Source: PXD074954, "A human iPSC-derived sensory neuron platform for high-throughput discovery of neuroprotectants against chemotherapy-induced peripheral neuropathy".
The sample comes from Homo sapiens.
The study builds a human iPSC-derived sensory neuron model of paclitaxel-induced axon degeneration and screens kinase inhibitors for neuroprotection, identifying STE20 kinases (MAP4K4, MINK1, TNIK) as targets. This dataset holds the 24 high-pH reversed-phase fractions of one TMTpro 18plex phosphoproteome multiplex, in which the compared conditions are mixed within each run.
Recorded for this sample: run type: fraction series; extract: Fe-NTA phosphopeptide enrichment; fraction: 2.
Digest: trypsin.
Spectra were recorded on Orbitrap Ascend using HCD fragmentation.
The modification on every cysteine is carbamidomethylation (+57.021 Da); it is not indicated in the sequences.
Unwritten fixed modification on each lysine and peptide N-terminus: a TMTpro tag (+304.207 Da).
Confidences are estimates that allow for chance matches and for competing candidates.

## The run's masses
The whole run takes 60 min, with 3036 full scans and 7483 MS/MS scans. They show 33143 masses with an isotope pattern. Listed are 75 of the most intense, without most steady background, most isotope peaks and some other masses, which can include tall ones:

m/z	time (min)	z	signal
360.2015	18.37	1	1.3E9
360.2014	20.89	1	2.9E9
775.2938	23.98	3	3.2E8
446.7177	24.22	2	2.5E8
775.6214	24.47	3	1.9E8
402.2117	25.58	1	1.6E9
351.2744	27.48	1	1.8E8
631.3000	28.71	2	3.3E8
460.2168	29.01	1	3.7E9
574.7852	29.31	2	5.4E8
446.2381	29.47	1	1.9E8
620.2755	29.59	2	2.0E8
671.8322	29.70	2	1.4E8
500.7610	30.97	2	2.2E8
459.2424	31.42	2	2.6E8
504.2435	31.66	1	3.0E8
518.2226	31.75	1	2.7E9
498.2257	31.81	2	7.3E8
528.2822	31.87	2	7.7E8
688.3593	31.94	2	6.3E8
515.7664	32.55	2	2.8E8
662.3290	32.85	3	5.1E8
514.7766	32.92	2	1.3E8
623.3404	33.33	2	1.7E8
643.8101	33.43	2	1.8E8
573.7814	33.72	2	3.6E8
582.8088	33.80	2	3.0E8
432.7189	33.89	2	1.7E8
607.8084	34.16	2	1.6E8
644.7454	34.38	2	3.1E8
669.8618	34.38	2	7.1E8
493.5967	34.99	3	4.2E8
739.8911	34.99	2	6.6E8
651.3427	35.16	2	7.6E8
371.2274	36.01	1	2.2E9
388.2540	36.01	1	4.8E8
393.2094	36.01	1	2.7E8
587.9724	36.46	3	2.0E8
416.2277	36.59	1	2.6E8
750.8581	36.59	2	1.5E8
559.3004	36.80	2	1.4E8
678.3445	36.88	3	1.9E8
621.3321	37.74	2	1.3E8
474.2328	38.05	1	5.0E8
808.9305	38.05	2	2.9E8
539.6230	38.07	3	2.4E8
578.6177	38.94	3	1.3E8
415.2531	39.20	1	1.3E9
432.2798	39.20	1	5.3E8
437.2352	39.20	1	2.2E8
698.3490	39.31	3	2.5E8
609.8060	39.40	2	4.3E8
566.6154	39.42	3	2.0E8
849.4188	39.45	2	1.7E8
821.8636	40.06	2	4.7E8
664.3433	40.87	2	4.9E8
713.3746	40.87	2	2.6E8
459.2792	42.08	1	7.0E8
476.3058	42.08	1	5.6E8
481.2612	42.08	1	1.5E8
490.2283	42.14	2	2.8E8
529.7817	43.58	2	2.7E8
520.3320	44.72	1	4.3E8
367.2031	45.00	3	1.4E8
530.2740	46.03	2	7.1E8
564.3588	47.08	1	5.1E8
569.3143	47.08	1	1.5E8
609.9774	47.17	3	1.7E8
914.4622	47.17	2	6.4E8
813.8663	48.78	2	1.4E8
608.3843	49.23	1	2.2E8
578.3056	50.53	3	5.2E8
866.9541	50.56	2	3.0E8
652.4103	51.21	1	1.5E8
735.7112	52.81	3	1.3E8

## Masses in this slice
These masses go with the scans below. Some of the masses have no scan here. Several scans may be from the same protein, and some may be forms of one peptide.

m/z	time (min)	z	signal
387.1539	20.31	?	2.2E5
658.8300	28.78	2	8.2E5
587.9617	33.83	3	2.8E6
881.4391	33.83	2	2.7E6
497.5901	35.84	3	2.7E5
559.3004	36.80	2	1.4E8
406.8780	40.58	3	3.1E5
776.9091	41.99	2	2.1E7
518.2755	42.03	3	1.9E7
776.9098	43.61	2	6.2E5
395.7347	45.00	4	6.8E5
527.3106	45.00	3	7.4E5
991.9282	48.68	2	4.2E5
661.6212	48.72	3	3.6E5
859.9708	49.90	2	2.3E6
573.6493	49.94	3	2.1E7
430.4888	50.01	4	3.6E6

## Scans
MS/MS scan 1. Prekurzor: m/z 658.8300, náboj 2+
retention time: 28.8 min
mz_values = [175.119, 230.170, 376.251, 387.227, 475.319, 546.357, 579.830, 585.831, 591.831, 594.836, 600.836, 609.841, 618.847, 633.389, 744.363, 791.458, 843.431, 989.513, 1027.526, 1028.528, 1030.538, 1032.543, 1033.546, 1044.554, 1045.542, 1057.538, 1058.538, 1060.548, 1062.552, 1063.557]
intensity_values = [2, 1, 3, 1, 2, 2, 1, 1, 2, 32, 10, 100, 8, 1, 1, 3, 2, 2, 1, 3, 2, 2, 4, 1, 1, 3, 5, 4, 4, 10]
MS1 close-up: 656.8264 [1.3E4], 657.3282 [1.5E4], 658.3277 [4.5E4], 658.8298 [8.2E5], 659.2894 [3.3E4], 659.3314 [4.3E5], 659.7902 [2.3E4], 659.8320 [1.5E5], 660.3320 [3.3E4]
Ion assignments: 175.119 y1 +R; 376.251 b1 +A; 475.319 b2 +V; 546.357 b3 +A; 633.389 b4 +S; 791.458 b6 +TG; 744.363 y8-H3PO4; 843.431 y9-H3PO4; 609.841 precursor-H3PO4++
Top candidate: AVASTGPS[+79.9663]SR
Confidence: 45%
Next best: AVASTGPSS[+79.9663]R, 35%; none of these, 20%
These differ only in where the modification sits.
From: Microtubule-associated protein 4 (MAP4, P27816)

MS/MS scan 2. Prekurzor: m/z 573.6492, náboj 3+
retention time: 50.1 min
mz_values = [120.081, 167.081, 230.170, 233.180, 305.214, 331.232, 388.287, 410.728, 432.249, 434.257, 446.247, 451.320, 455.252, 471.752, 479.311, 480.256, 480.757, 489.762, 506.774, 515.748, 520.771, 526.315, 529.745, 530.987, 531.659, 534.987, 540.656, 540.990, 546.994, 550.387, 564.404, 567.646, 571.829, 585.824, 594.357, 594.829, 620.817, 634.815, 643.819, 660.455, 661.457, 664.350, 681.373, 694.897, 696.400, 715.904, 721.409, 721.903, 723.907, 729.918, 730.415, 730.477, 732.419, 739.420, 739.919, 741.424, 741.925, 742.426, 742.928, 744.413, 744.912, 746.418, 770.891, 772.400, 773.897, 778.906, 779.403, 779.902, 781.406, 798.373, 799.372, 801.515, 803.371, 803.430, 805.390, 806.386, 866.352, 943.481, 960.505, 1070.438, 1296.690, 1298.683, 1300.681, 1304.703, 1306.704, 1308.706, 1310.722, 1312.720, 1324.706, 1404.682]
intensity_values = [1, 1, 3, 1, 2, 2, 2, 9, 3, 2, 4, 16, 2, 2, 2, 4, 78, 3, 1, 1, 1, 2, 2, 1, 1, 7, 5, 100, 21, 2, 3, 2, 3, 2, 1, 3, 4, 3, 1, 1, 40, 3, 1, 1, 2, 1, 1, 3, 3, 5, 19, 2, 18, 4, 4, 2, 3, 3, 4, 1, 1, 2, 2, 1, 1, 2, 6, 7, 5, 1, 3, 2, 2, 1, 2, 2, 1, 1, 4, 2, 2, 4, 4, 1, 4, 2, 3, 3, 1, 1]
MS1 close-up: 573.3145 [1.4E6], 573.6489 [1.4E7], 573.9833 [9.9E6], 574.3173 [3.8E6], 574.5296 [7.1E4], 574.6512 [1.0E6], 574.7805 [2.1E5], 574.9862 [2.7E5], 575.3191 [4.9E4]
Ion assignments: 451.320 y1 +K; 564.404 y2 +I; 661.457 y3 +P; 331.232 y3++; 434.257 b1 +E; 664.350 b3 +TE; 410.728 b4++ +R; 446.247 b5++ +A; 529.745 b6++ +S[+79.9663]; 634.815 b8++ +PI; 730.477 y4-H3PO4; 801.515 y5-H3PO4; 479.311 y6-H3PO4++; 594.357 y8-H3PO4++; 803.430 b4-NH3; 960.505 b6-H3PO4; 480.757 b6-H3PO4++; 585.824 b8-H3PO4++; 540.990 precursor-H3PO4+++; 567.646 precursor-H2O+++; 305.214 cleaved tag
Top candidate: ETERAS[+79.9663]PIK
Confidence: 99%
From: Microtubule-associated protein 4 (MAP4, P27816)

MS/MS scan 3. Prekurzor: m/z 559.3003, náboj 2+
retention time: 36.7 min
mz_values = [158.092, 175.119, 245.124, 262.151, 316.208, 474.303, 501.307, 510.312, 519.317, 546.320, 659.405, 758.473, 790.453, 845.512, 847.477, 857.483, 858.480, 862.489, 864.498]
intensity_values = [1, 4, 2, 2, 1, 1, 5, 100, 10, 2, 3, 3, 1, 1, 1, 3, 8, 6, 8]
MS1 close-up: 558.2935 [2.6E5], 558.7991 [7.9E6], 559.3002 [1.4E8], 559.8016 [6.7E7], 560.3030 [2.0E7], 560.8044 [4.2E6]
Ion assignments: 175.119 y1 +R; 262.151 y2 +S; 474.303 y4 +LV; 158.092 y1-NH3; 245.124 y2-NH3; 546.320 b3-H3PO4; 659.405 b4-H3PO4; 758.473 b5-H3PO4; 845.512 b6-H3PO4; 510.312 precursor-H3PO4++
Top candidate: TAS[+79.9663]LVSR
Confidence: 50%
Next best: T[+79.9663]ASLVSR, 50%
These differ only in where the modification sits.
From: Isoform 2 of Serine/threonine-protein kinase TAO2 (TAOK2, Q9UL54-2) (or a close relative)

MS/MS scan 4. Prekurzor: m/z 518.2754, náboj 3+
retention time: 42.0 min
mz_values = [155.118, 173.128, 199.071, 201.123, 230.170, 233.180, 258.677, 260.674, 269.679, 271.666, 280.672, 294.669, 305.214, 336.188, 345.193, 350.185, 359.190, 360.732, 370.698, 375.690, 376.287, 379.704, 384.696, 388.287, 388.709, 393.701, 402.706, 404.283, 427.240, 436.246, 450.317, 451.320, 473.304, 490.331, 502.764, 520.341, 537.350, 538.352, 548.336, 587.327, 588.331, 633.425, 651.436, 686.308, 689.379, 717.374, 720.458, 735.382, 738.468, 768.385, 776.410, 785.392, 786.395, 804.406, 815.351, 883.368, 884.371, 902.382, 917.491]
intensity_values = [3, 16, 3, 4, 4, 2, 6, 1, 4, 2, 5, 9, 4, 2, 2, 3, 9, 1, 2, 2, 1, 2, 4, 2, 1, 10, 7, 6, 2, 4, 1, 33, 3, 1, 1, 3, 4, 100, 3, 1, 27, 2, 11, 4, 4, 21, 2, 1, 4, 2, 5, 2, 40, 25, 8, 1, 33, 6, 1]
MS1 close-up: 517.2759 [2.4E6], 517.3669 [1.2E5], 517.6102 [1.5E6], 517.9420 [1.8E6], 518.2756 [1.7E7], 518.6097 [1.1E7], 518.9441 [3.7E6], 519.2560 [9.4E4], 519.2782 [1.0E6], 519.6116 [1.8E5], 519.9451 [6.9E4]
Ion assignments: 451.320 y1 +K; 538.352 y2 +S; 269.679 y2++; 651.436 y3 +L; 738.468 y4 +S; 404.283 b1 +V; 686.308 b3 +S[+79.9663]D; 815.351 b4 +E; 902.382 b5 +S; 520.341 y2-H2O; 260.674 y2-H2O++; 633.425 y3-H2O; 720.458 y4-H2O; 360.732 y4-H2O++; 473.304 b2-H3PO4; 588.331 b3-H3PO4; 717.374 b4-H3PO4; 804.406 b5-H3PO4; 884.371 b5-H2O; 917.491 b6-H3PO4; 376.287 a1; 173.128 internal-SL-CO; 201.123 internal-SL; 305.214 cleaved tag
Top candidate: VS[+79.9663]DESLSK
Confidence: 99%
From: Sodium-dependent phosphate transporter 2 (SLC20A2, Q08357)

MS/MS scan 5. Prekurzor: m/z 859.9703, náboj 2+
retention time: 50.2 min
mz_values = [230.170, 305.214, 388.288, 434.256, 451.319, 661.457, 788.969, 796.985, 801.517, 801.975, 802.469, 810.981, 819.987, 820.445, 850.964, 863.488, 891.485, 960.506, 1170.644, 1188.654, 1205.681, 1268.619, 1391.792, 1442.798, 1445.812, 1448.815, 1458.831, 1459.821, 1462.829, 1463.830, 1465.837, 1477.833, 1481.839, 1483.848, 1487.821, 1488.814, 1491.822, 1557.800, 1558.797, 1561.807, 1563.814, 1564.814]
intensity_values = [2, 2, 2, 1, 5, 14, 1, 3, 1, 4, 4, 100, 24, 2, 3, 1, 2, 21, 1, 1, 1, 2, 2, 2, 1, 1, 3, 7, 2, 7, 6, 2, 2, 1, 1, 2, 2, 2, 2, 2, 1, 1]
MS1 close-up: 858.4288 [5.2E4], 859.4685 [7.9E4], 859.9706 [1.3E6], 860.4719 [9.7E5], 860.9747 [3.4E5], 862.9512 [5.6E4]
Same neutral mass as scan 2, at another charge and at about the same time. Shared peaks include scan 2's b1, y1 and y3.
Ion assignments: 451.319 y1 +K; 661.457 y3 +PI; 434.256 b1 +E; 820.445 b4 +TER; 891.485 b5 +A; 1268.619 b8 +S[+79.9663]PI; 801.517 y5-H3PO4; 960.506 b6-H3PO4; 1170.644 b8-H3PO4; 863.488 a5; 810.981 precursor-H3PO4++; 850.964 precursor-H2O++; 305.214 cleaved tag
Top candidate: ETERAS[+79.9663]PIK
Confidence: 99%
From: Microtubule-associated protein 4 (MAP4, P27816)

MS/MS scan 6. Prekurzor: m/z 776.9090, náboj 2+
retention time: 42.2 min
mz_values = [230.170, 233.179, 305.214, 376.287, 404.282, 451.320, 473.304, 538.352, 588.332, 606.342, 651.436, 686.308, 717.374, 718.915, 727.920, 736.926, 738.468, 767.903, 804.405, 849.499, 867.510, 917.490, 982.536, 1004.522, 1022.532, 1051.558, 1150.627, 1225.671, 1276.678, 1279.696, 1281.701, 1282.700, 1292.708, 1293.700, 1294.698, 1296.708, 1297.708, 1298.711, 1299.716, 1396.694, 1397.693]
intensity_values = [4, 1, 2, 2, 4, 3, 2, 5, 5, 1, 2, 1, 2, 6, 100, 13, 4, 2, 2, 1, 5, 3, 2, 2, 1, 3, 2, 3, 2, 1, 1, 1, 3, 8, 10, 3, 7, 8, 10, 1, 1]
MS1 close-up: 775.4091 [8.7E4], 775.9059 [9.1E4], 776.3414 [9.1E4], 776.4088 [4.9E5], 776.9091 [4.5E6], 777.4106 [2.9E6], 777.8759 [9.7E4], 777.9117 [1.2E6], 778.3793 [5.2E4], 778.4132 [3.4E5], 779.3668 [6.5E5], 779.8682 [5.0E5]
The same neutral mass as scan 4, in a different charge state and at about the same time. Recurring here: that scan's b1, b3, y1, y2, y3 and y4.
Ion assignments: 451.320 y1 +K; 538.352 y2 +S; 651.436 y3 +L; 738.468 y4 +S; 867.510 y5 +E; 982.536 y6 +D; 404.282 b1 +V; 686.308 b3 +S[+79.9663]D; 849.499 y5-H2O; 1051.558 y7-H3PO4; 473.304 b2-H3PO4; 588.332 b3-H3PO4; 717.374 b4-H3PO4; 804.405 b5-H3PO4; 917.490 b6-H3PO4; 1004.522 b7-H3PO4; 376.287 a1; 727.920 precursor-H3PO4++; 767.903 precursor-H2O++; 305.214 cleaved tag
Top candidate: VS[+79.9663]DESLSK
Confidence: 99%
From: Sodium-dependent phosphate transporter 2 (SLC20A2, Q08357)

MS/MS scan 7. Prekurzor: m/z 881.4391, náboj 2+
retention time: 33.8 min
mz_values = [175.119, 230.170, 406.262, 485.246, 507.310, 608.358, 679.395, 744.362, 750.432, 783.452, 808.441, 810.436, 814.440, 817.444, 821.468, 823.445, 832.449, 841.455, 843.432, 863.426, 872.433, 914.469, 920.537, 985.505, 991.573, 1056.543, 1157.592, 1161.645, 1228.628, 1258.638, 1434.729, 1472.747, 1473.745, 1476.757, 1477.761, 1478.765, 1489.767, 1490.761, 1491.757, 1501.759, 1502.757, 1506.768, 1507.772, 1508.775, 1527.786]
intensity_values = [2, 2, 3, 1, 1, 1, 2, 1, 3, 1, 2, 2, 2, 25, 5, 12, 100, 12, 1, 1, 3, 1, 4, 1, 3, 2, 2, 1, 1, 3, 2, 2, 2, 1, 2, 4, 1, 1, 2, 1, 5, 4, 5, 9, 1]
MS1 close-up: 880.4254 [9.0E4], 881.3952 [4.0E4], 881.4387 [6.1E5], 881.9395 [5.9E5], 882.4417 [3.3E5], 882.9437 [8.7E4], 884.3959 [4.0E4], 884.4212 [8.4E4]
Ion assignments: 175.119 y1 +R; 406.262 b1 +T; 507.310 b2 +T; 608.358 b3 +T; 679.395 b4 +A; 750.432 b5 +A; 821.468 b6 +A; 920.537 b7 +V; 991.573 b8 +A; 485.246 y5-H3PO4; 744.362 y8-H3PO4; 843.432 y9-H3PO4; 914.469 y10-H3PO4; 985.505 y11-H3PO4; 1056.543 y12-H3PO4; 1157.592 y13-H3PO4; 1258.638 y14-H3PO4; 1161.645 b10-H2O; 832.449 precursor-H3PO4++; 872.433 precursor-H2O++
Top candidate: TTTAAAVASTGPS[+79.9663]SR
Confidence: 40%
Next best: TTTAAAVASTGPSS[+79.9663]R, 35%; TTTAAAVAS[+79.9663]TGPSSR, 10%; TTTAAAVAST[+79.9663]GPSSR, 10%
These differ only in where the modification sits.
From: Microtubule-associated protein 4 (MAP4, P27816)

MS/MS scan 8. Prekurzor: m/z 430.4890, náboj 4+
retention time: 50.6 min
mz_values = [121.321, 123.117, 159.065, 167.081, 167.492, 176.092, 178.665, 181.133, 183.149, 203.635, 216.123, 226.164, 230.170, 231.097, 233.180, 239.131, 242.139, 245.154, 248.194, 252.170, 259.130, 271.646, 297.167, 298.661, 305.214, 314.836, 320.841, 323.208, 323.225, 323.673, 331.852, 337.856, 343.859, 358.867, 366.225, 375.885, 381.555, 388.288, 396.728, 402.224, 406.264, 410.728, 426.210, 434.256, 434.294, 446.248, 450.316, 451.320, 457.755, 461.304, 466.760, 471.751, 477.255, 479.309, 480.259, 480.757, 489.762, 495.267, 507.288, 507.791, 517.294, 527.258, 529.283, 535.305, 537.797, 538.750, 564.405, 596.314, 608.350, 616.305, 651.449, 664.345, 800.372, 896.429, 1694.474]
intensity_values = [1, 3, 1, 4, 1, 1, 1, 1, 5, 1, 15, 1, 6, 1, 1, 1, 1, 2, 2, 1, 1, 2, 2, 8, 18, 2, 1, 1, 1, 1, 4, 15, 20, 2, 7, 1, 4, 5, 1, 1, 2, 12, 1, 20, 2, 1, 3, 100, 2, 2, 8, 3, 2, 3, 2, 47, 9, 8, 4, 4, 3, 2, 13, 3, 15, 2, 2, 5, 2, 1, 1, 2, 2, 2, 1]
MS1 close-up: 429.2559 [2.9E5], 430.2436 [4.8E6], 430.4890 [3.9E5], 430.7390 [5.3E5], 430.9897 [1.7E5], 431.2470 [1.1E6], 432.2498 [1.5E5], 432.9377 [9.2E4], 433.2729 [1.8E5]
The same neutral mass as scan 2, at another charge. Shared peaks include that scan's b1, b3, b4++, b5++, y1 and y2.
Ion assignments: 451.320 y1 +K; 226.164 y1++; 564.405 y2 +I; 434.256 b1 +E; 535.305 b2 +T; 664.345 b3 +E; 410.728 b4++ +R; 446.248 b5++ +A; 434.294 y1-NH3; 479.309 y6-H3PO4++; 517.294 b2-H2O; 480.757 b6-H3PO4++; 529.283 b7-H3PO4++; 406.264 a1; 231.097 internal-TE; 305.214 cleaved tag
Top candidate: ETERAS[+79.9663]PIK
Confidence: 99%
From: Microtubule-associated protein 4 (MAP4, P27816)

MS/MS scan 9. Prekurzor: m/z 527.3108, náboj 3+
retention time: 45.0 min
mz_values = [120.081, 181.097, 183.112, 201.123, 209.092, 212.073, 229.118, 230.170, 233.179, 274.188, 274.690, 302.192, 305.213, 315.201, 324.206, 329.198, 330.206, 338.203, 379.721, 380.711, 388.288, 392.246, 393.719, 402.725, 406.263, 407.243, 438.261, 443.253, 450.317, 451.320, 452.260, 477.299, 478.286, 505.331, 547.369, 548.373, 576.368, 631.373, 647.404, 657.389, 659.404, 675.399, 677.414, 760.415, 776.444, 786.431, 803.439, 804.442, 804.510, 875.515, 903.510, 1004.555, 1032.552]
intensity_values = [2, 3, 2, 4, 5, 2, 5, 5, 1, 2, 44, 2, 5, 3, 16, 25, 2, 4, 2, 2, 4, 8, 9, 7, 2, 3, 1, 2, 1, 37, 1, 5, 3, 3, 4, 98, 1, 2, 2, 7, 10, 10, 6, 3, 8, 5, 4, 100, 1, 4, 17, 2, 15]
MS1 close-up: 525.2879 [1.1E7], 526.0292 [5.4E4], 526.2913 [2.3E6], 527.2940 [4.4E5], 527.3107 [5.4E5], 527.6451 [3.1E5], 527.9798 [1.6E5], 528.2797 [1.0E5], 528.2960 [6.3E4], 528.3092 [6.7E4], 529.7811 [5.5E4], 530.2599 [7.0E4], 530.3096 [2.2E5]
Ion assignments: 451.320 y1 +K; 548.373 y2 +P; 274.690 y2++; 677.414 y3 +E; 392.246 b1 +S; 505.331 b2 +L; 675.399 b4 +S[-18.0106]T; 804.442 b5 +E; 903.510 b6 +V; 1032.552 b7 +E; 659.404 y3-H2O; 330.206 y3-H2O++; 657.389 b4-H2O; 786.431 b5-H2O; 647.404 a4; 776.444 a5; 875.515 a6; 1004.555 a7; 183.112 internal-LS[-18.0106]; 201.123 internal-EV-CO; 229.118 internal-EV; 305.213 cleaved tag
Top candidate: SLS[-18.0106]TEVEPK
Confidence: 60%
Next best: SLST[-18.0106]EVEPK, 30%
These differ only in where the modification sits.
From: Testis-expressed protein 2 (TEX2, Q8IWB9)

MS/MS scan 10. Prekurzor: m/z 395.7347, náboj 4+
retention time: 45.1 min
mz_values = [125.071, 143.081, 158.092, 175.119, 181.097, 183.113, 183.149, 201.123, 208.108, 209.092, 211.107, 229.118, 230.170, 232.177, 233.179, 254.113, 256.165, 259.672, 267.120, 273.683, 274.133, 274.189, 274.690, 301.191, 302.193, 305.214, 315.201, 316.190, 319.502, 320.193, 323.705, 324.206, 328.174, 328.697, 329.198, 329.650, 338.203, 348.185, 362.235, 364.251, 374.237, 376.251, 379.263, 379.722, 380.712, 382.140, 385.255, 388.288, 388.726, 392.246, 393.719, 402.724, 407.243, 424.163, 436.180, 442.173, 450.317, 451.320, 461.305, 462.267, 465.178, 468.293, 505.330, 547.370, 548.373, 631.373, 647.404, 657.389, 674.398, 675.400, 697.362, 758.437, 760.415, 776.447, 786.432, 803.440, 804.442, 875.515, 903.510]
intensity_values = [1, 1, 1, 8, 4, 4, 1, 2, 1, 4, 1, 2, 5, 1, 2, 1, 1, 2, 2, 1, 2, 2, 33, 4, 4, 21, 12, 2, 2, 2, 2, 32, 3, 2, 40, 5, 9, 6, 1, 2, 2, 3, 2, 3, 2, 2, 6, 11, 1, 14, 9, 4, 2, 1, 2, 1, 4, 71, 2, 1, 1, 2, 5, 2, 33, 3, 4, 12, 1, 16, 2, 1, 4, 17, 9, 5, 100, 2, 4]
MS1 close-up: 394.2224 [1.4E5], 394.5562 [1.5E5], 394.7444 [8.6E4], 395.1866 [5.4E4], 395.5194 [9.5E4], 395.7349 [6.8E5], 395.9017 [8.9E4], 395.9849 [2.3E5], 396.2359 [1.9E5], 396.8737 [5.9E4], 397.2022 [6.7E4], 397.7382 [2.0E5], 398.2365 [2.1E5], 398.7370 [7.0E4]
Ion assignments: 451.320 y1 +K; 548.373 y2 +P; 274.690 y2++; 392.246 b1 +S; 505.330 b2 +L; 675.400 b4 +S[-18.0106]T; 804.442 b5 +E; 903.510 b6 +V; 657.389 b4-H2O; 786.432 b5-H2O; 364.251 a1; 647.404 a4; 776.447 a5; 875.515 a6; 183.113 internal-LS[-18.0106]; 201.123 internal-EV-CO; 211.107 internal-EV-H2O; 229.118 internal-EV; 305.214 cleaved tag
Top candidate: SLS[-18.0106]TEVEPK
Confidence: 60%
Next best: SLST[-18.0106]EVEPK, 30%
These differ only in where the modification sits.
From: Testis-expressed protein 2 (TEX2, Q8IWB9)

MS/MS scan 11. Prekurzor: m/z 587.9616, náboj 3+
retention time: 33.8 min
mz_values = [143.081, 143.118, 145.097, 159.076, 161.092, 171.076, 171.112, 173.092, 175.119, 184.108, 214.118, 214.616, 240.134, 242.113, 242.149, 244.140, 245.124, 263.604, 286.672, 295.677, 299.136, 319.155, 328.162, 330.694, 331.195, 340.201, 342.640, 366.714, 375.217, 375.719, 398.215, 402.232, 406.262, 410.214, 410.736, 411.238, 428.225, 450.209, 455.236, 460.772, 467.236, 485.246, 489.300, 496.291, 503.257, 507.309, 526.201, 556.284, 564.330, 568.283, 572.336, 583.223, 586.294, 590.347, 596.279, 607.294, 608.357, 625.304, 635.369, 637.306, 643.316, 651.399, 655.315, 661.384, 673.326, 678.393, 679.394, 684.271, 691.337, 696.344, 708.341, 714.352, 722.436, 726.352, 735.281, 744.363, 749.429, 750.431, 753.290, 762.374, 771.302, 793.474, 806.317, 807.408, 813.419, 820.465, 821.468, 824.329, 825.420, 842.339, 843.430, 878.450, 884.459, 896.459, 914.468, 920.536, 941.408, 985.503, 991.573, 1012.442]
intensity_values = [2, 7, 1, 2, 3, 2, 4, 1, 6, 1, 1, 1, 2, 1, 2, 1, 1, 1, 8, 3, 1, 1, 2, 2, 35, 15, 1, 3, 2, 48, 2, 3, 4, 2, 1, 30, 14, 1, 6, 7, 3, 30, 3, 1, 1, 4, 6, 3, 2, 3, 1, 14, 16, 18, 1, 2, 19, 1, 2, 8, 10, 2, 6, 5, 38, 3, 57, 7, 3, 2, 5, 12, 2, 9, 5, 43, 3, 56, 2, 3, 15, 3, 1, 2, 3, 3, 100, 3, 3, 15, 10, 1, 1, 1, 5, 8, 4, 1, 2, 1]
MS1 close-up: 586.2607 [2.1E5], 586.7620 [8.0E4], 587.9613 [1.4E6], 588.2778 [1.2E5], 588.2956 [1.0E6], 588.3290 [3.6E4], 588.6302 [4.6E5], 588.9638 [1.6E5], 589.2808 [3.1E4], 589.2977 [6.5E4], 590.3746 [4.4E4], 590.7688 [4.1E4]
Ion assignments: 175.119 y1 +R; 526.201 y4 +PS[+79.9663]S; 263.604 y4++; 583.223 y5 +G; 684.271 y6 +T; 342.640 y6++; 771.302 y7 +S; 842.339 y8 +A; 941.408 y9 +V; 1012.442 y10 +A; 406.262 b1 +T; 507.309 b2 +T; 608.357 b3 +T; 679.394 b4 +A; 750.431 b5 +A; 821.468 b6 +A; 920.536 b7 +V; 991.573 b8 +A; 244.140 y2-H2O; 245.124 y2-NH3; 428.225 y4-H3PO4; 214.616 y4-H3PO4++; 485.246 y5-H3PO4; 586.294 y6-H3PO4; 673.326 y7-H3PO4; 753.290 y7-H2O; 744.363 y8-H3PO4; 824.329 y8-H2O; 843.430 y9-H3PO4; 914.468 y10-H3PO4; 985.503 y11-H3PO4; 489.300 b2-H2O; 590.347 b3-H2O; 661.384 b4-H2O; 651.399 a4; 722.436 a5; 793.474 a6; 143.081 internal-AA; 143.118 internal-AV-CO; 145.097 internal-TA-CO; 159.076 internal-AS; 171.112 internal-AV; 173.092 internal-TA; 214.118 internal-AAA; 242.149 internal-AAV
Top candidate: TTTAAAVASTGPS[+79.9663]SR
Confidence: 55%
Next best: TTTAAAVASTGPSS[+79.9663]R, 40%
These differ only in where the modification sits.
From: Microtubule-associated protein 4 (MAP4, P27816)

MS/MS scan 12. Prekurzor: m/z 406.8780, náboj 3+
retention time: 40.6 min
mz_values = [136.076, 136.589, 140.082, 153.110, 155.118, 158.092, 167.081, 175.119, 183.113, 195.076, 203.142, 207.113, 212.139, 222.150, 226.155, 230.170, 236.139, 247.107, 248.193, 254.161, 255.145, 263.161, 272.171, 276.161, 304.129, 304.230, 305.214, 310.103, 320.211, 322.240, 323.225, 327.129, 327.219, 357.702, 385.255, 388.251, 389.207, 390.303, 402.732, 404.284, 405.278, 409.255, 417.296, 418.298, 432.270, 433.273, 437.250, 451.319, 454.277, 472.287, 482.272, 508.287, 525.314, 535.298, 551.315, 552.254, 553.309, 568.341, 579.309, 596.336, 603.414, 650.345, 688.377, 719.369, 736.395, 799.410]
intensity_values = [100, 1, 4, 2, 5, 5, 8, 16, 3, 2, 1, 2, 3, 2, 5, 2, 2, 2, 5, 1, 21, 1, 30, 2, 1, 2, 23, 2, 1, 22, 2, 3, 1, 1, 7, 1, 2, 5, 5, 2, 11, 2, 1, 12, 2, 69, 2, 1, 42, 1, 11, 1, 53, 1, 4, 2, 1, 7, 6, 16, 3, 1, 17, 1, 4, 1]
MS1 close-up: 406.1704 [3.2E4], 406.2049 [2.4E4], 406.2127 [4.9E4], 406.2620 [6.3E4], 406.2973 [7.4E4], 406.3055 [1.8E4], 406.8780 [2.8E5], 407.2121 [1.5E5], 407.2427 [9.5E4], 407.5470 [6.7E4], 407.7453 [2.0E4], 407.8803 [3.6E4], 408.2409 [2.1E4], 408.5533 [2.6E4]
Ion assignments: 175.119 y1 +R; 272.171 y2 +P; 136.589 y2++; 385.255 y3 +L; 552.254 y4 +S[+79.9663]; 433.273 b1 +Q; 596.336 b2 +Y; 158.092 y1-NH3; 254.161 y2-H2O; 255.145 y2-NH3; 454.277 y4-H3PO4; 525.314 y5-H3PO4; 263.161 y5-H3PO4++; 688.377 y6-H3PO4; 579.309 b2-NH3; 650.345 b3-NH3; 736.395 b4-H3PO4; 405.278 a1; 568.341 a2; 136.076 Imm-Y; 305.214 cleaved tag
Top candidate: QYAS[+79.9663]LPR
Confidence: 65%
Next best: none of these, 35%
From: Partitioning defective 3 homolog B (PARD3B, Q8TEW8), if the peptide is right

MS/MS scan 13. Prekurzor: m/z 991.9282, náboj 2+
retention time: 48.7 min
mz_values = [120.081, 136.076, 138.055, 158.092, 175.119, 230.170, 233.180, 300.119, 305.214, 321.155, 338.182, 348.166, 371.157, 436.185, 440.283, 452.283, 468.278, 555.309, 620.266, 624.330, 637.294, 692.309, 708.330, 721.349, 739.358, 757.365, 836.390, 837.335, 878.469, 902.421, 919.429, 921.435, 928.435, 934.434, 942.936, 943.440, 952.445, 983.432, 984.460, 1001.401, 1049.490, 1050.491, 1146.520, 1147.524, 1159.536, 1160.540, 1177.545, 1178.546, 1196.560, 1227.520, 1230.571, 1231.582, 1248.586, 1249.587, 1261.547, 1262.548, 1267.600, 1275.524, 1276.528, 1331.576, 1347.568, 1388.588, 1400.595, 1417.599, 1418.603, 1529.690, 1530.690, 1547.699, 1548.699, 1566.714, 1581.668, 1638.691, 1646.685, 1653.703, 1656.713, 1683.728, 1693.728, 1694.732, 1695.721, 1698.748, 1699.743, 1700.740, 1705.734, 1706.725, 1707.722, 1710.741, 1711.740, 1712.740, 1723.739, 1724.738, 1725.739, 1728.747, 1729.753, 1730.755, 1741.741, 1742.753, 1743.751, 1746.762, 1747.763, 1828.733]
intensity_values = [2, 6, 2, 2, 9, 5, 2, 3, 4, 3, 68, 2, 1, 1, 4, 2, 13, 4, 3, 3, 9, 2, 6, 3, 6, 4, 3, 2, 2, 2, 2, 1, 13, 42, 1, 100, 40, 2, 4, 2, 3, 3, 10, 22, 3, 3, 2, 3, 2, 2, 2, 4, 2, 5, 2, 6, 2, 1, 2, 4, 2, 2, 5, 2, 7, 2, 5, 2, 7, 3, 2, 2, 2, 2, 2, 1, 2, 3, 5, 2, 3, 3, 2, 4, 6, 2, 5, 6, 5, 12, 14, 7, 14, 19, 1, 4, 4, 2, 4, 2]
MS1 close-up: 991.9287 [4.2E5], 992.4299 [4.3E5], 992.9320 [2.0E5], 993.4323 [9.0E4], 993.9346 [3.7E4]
Ion assignments: 175.119 y1 +R; 338.182 y2 +Y; 637.294 y5 +PSD; 708.330 y6 +A; 836.390 y7 +Q; 1146.520 y9 +YF; 1261.547 y10 +D; 468.278 b1 +Y; 555.309 b2 +S; 837.335 b4 +S[+79.9663]D; 1275.524 b7 +YFQ; 158.092 y1-NH3; 321.155 y2-NH3; 436.185 y3-NH3; 620.266 y5-NH3; 1417.599 y12-H3PO4; 624.330 b3-H3PO4; 739.358 b4-H3PO4; 902.421 b5-H3PO4; 1049.490 b6-H3PO4; 1177.545 b7-H3PO4; 1248.586 b8-H3PO4; 1547.699 b11-H3PO4; 440.283 a1; 942.936 precursor-H3PO4++; 300.119 internal-PSD; 371.157 internal-APSD; 120.081 Imm-F; 136.076 Imm-Y; 305.214 cleaved tag; 1050.491 b6-H3PO4 isotope; 1178.546 b7-H3PO4 isotope; 1276.528 b7 isotope
Top candidate: YSS[+79.9663]DYFQAPSDYR
Confidence: 99%
From: Galectin-3-binding protein (LGALS3BP, Q08380)

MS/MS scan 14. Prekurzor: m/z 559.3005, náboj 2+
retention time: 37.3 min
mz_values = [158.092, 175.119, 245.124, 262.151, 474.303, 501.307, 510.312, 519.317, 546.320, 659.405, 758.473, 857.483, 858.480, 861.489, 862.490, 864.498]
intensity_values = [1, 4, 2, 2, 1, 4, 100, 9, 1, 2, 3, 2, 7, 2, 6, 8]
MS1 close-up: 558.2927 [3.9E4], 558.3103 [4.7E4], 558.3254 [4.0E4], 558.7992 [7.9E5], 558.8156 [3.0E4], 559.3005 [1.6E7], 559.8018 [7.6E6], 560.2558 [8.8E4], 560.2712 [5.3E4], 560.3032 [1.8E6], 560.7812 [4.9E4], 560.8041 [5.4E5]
Ion assignments: 175.119 y1 +R; 262.151 y2 +S; 474.303 y4 +LV; 158.092 y1-NH3; 245.124 y2-NH3; 546.320 b3-H3PO4; 659.405 b4-H3PO4; 758.473 b5-H3PO4; 510.312 precursor-H3PO4++
Top candidate: TAS[+79.9663]LVSR
Confidence: 55%
Next best: T[+79.9663]ASLVSR, 45%
These differ only in where the modification sits.
From: Isoform 2 of Serine/threonine-protein kinase TAO2 (TAOK2, Q9UL54-2) (or a close relative)

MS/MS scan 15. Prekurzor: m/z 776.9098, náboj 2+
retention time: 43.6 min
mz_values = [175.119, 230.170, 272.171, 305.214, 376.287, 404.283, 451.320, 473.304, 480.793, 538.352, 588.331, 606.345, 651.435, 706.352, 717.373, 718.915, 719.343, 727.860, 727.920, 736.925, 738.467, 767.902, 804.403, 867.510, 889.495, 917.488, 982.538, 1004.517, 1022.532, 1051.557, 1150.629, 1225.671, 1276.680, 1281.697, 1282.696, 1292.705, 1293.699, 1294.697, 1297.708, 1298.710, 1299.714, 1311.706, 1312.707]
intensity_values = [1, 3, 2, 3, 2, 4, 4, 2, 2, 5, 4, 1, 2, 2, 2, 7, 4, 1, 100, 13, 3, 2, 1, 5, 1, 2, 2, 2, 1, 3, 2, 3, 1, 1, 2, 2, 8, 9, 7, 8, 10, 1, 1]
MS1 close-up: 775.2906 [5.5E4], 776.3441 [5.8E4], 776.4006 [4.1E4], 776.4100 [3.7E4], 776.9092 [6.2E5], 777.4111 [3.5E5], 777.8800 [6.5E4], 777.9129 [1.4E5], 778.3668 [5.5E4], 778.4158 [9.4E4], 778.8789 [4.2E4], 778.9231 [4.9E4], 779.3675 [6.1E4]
The same neutral mass as scan 4, in a different charge state, but 2 min later. Recurring here: that scan's b1, y1, y2, y3 and y4.
Ion assignments: 451.320 y1 +K; 538.352 y2 +S; 651.435 y3 +L; 738.467 y4 +S; 867.510 y5 +E; 982.538 y6 +D; 404.283 b1 +V; 1051.557 y7-H3PO4; 473.304 b2-H3PO4; 588.331 b3-H3PO4; 717.373 b4-H3PO4; 804.403 b5-H3PO4; 917.488 b6-H3PO4; 1004.517 b7-H3PO4; 376.287 a1; 727.920 precursor-H3PO4++; 767.902 precursor-H2O++; 305.214 cleaved tag
Top candidate: VS[+79.9663]DESLSK
Confidence: 99%
From: Sodium-dependent phosphate transporter 2 (SLC20A2, Q08357)

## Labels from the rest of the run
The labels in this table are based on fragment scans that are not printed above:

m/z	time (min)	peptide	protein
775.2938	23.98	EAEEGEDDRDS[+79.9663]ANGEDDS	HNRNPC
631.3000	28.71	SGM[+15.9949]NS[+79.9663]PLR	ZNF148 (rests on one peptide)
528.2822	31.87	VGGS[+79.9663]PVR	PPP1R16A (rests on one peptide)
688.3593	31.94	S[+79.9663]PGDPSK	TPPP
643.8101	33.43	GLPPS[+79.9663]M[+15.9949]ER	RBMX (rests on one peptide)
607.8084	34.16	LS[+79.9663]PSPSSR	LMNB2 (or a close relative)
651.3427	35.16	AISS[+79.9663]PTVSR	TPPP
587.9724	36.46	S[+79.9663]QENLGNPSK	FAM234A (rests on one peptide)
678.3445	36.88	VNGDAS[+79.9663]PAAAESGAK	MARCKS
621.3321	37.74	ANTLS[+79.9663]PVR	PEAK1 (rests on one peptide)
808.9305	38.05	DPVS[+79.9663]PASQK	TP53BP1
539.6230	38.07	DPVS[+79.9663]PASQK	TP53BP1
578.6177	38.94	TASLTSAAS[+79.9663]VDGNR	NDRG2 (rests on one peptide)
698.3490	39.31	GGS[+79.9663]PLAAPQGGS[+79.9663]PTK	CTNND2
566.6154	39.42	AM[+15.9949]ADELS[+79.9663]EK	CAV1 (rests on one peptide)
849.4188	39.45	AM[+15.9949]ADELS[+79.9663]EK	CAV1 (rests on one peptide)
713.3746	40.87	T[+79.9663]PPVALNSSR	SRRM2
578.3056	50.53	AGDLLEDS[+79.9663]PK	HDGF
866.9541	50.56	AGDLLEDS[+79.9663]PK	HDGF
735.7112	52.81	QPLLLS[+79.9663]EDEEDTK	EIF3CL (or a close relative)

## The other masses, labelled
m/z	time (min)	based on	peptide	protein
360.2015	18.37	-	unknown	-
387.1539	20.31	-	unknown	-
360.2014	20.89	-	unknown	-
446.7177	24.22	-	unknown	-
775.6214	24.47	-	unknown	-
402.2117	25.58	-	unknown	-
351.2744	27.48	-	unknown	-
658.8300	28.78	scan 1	AVASTGPS[+79.9663]SR (site uncertain)	MAP4
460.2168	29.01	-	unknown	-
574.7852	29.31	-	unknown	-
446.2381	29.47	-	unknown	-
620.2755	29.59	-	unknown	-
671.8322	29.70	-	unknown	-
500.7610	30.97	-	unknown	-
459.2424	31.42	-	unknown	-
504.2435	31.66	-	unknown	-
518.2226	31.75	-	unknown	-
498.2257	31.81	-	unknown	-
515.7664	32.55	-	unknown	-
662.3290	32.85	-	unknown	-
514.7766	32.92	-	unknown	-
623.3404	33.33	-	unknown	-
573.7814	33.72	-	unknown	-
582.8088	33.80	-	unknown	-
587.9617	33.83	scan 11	TTTAAAVASTGPS[+79.9663]SR (site uncertain)	MAP4
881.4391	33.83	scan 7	TTTAAAVASTGPS[+79.9663]SR (site uncertain)	MAP4
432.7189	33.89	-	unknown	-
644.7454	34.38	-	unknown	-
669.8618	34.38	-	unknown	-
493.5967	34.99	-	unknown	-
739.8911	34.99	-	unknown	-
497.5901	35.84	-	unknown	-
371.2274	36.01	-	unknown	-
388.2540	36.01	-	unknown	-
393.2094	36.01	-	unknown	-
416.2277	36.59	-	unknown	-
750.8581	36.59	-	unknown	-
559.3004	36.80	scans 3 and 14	TAS[+79.9663]LVSR (site uncertain)	TAOK2 (or a close relative)
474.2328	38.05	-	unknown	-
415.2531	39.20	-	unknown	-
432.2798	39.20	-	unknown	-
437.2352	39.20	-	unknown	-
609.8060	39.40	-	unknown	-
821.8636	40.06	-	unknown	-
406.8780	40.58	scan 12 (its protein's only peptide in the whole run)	QYAS[+79.9663]LPR (uncertain)	PARD3B, if the peptide is right (rests on one peptide)
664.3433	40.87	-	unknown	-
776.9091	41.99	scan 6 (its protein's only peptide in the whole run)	VS[+79.9663]DESLSK	SLC20A2 (rests on one peptide)
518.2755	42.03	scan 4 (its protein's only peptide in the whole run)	VS[+79.9663]DESLSK	SLC20A2 (rests on one peptide)
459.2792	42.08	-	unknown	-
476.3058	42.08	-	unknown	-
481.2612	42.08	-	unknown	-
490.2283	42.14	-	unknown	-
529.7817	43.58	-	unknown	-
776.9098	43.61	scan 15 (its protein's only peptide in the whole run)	VS[+79.9663]DESLSK	SLC20A2 (rests on one peptide)
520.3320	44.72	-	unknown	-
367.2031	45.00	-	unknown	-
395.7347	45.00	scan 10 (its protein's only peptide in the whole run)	SLS[-18.0106]TEVEPK (site uncertain)	TEX2 (rests on one peptide)
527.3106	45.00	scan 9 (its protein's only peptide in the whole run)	SLS[-18.0106]TEVEPK (site uncertain)	TEX2 (rests on one peptide)
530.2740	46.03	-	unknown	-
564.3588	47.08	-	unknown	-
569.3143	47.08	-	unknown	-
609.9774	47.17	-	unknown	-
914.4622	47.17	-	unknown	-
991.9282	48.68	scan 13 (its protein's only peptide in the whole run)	YSS[+79.9663]DYFQAPSDYR	LGALS3BP (rests on one peptide)
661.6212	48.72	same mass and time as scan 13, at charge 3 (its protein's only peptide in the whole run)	YSS[+79.9663]DYFQAPSDYR	LGALS3BP (rests on one peptide)
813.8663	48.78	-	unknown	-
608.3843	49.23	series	likely a PEG-type polymer or detergent, in a series with steps of C2H4O	-
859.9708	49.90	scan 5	ETERAS[+79.9663]PIK	MAP4
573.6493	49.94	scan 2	ETERAS[+79.9663]PIK	MAP4
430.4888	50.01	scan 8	ETERAS[+79.9663]PIK	MAP4
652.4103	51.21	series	likely a PEG-type polymer or detergent, in a series with steps of C2H4O	-

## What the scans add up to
- Scans 1, 2, 5, 7, 8 and 11: 3 peptides of Microtubule-associated protein 4 (MAP4, P27816). These scans cover residues 353-361 and 810-824 of its 1152 residues.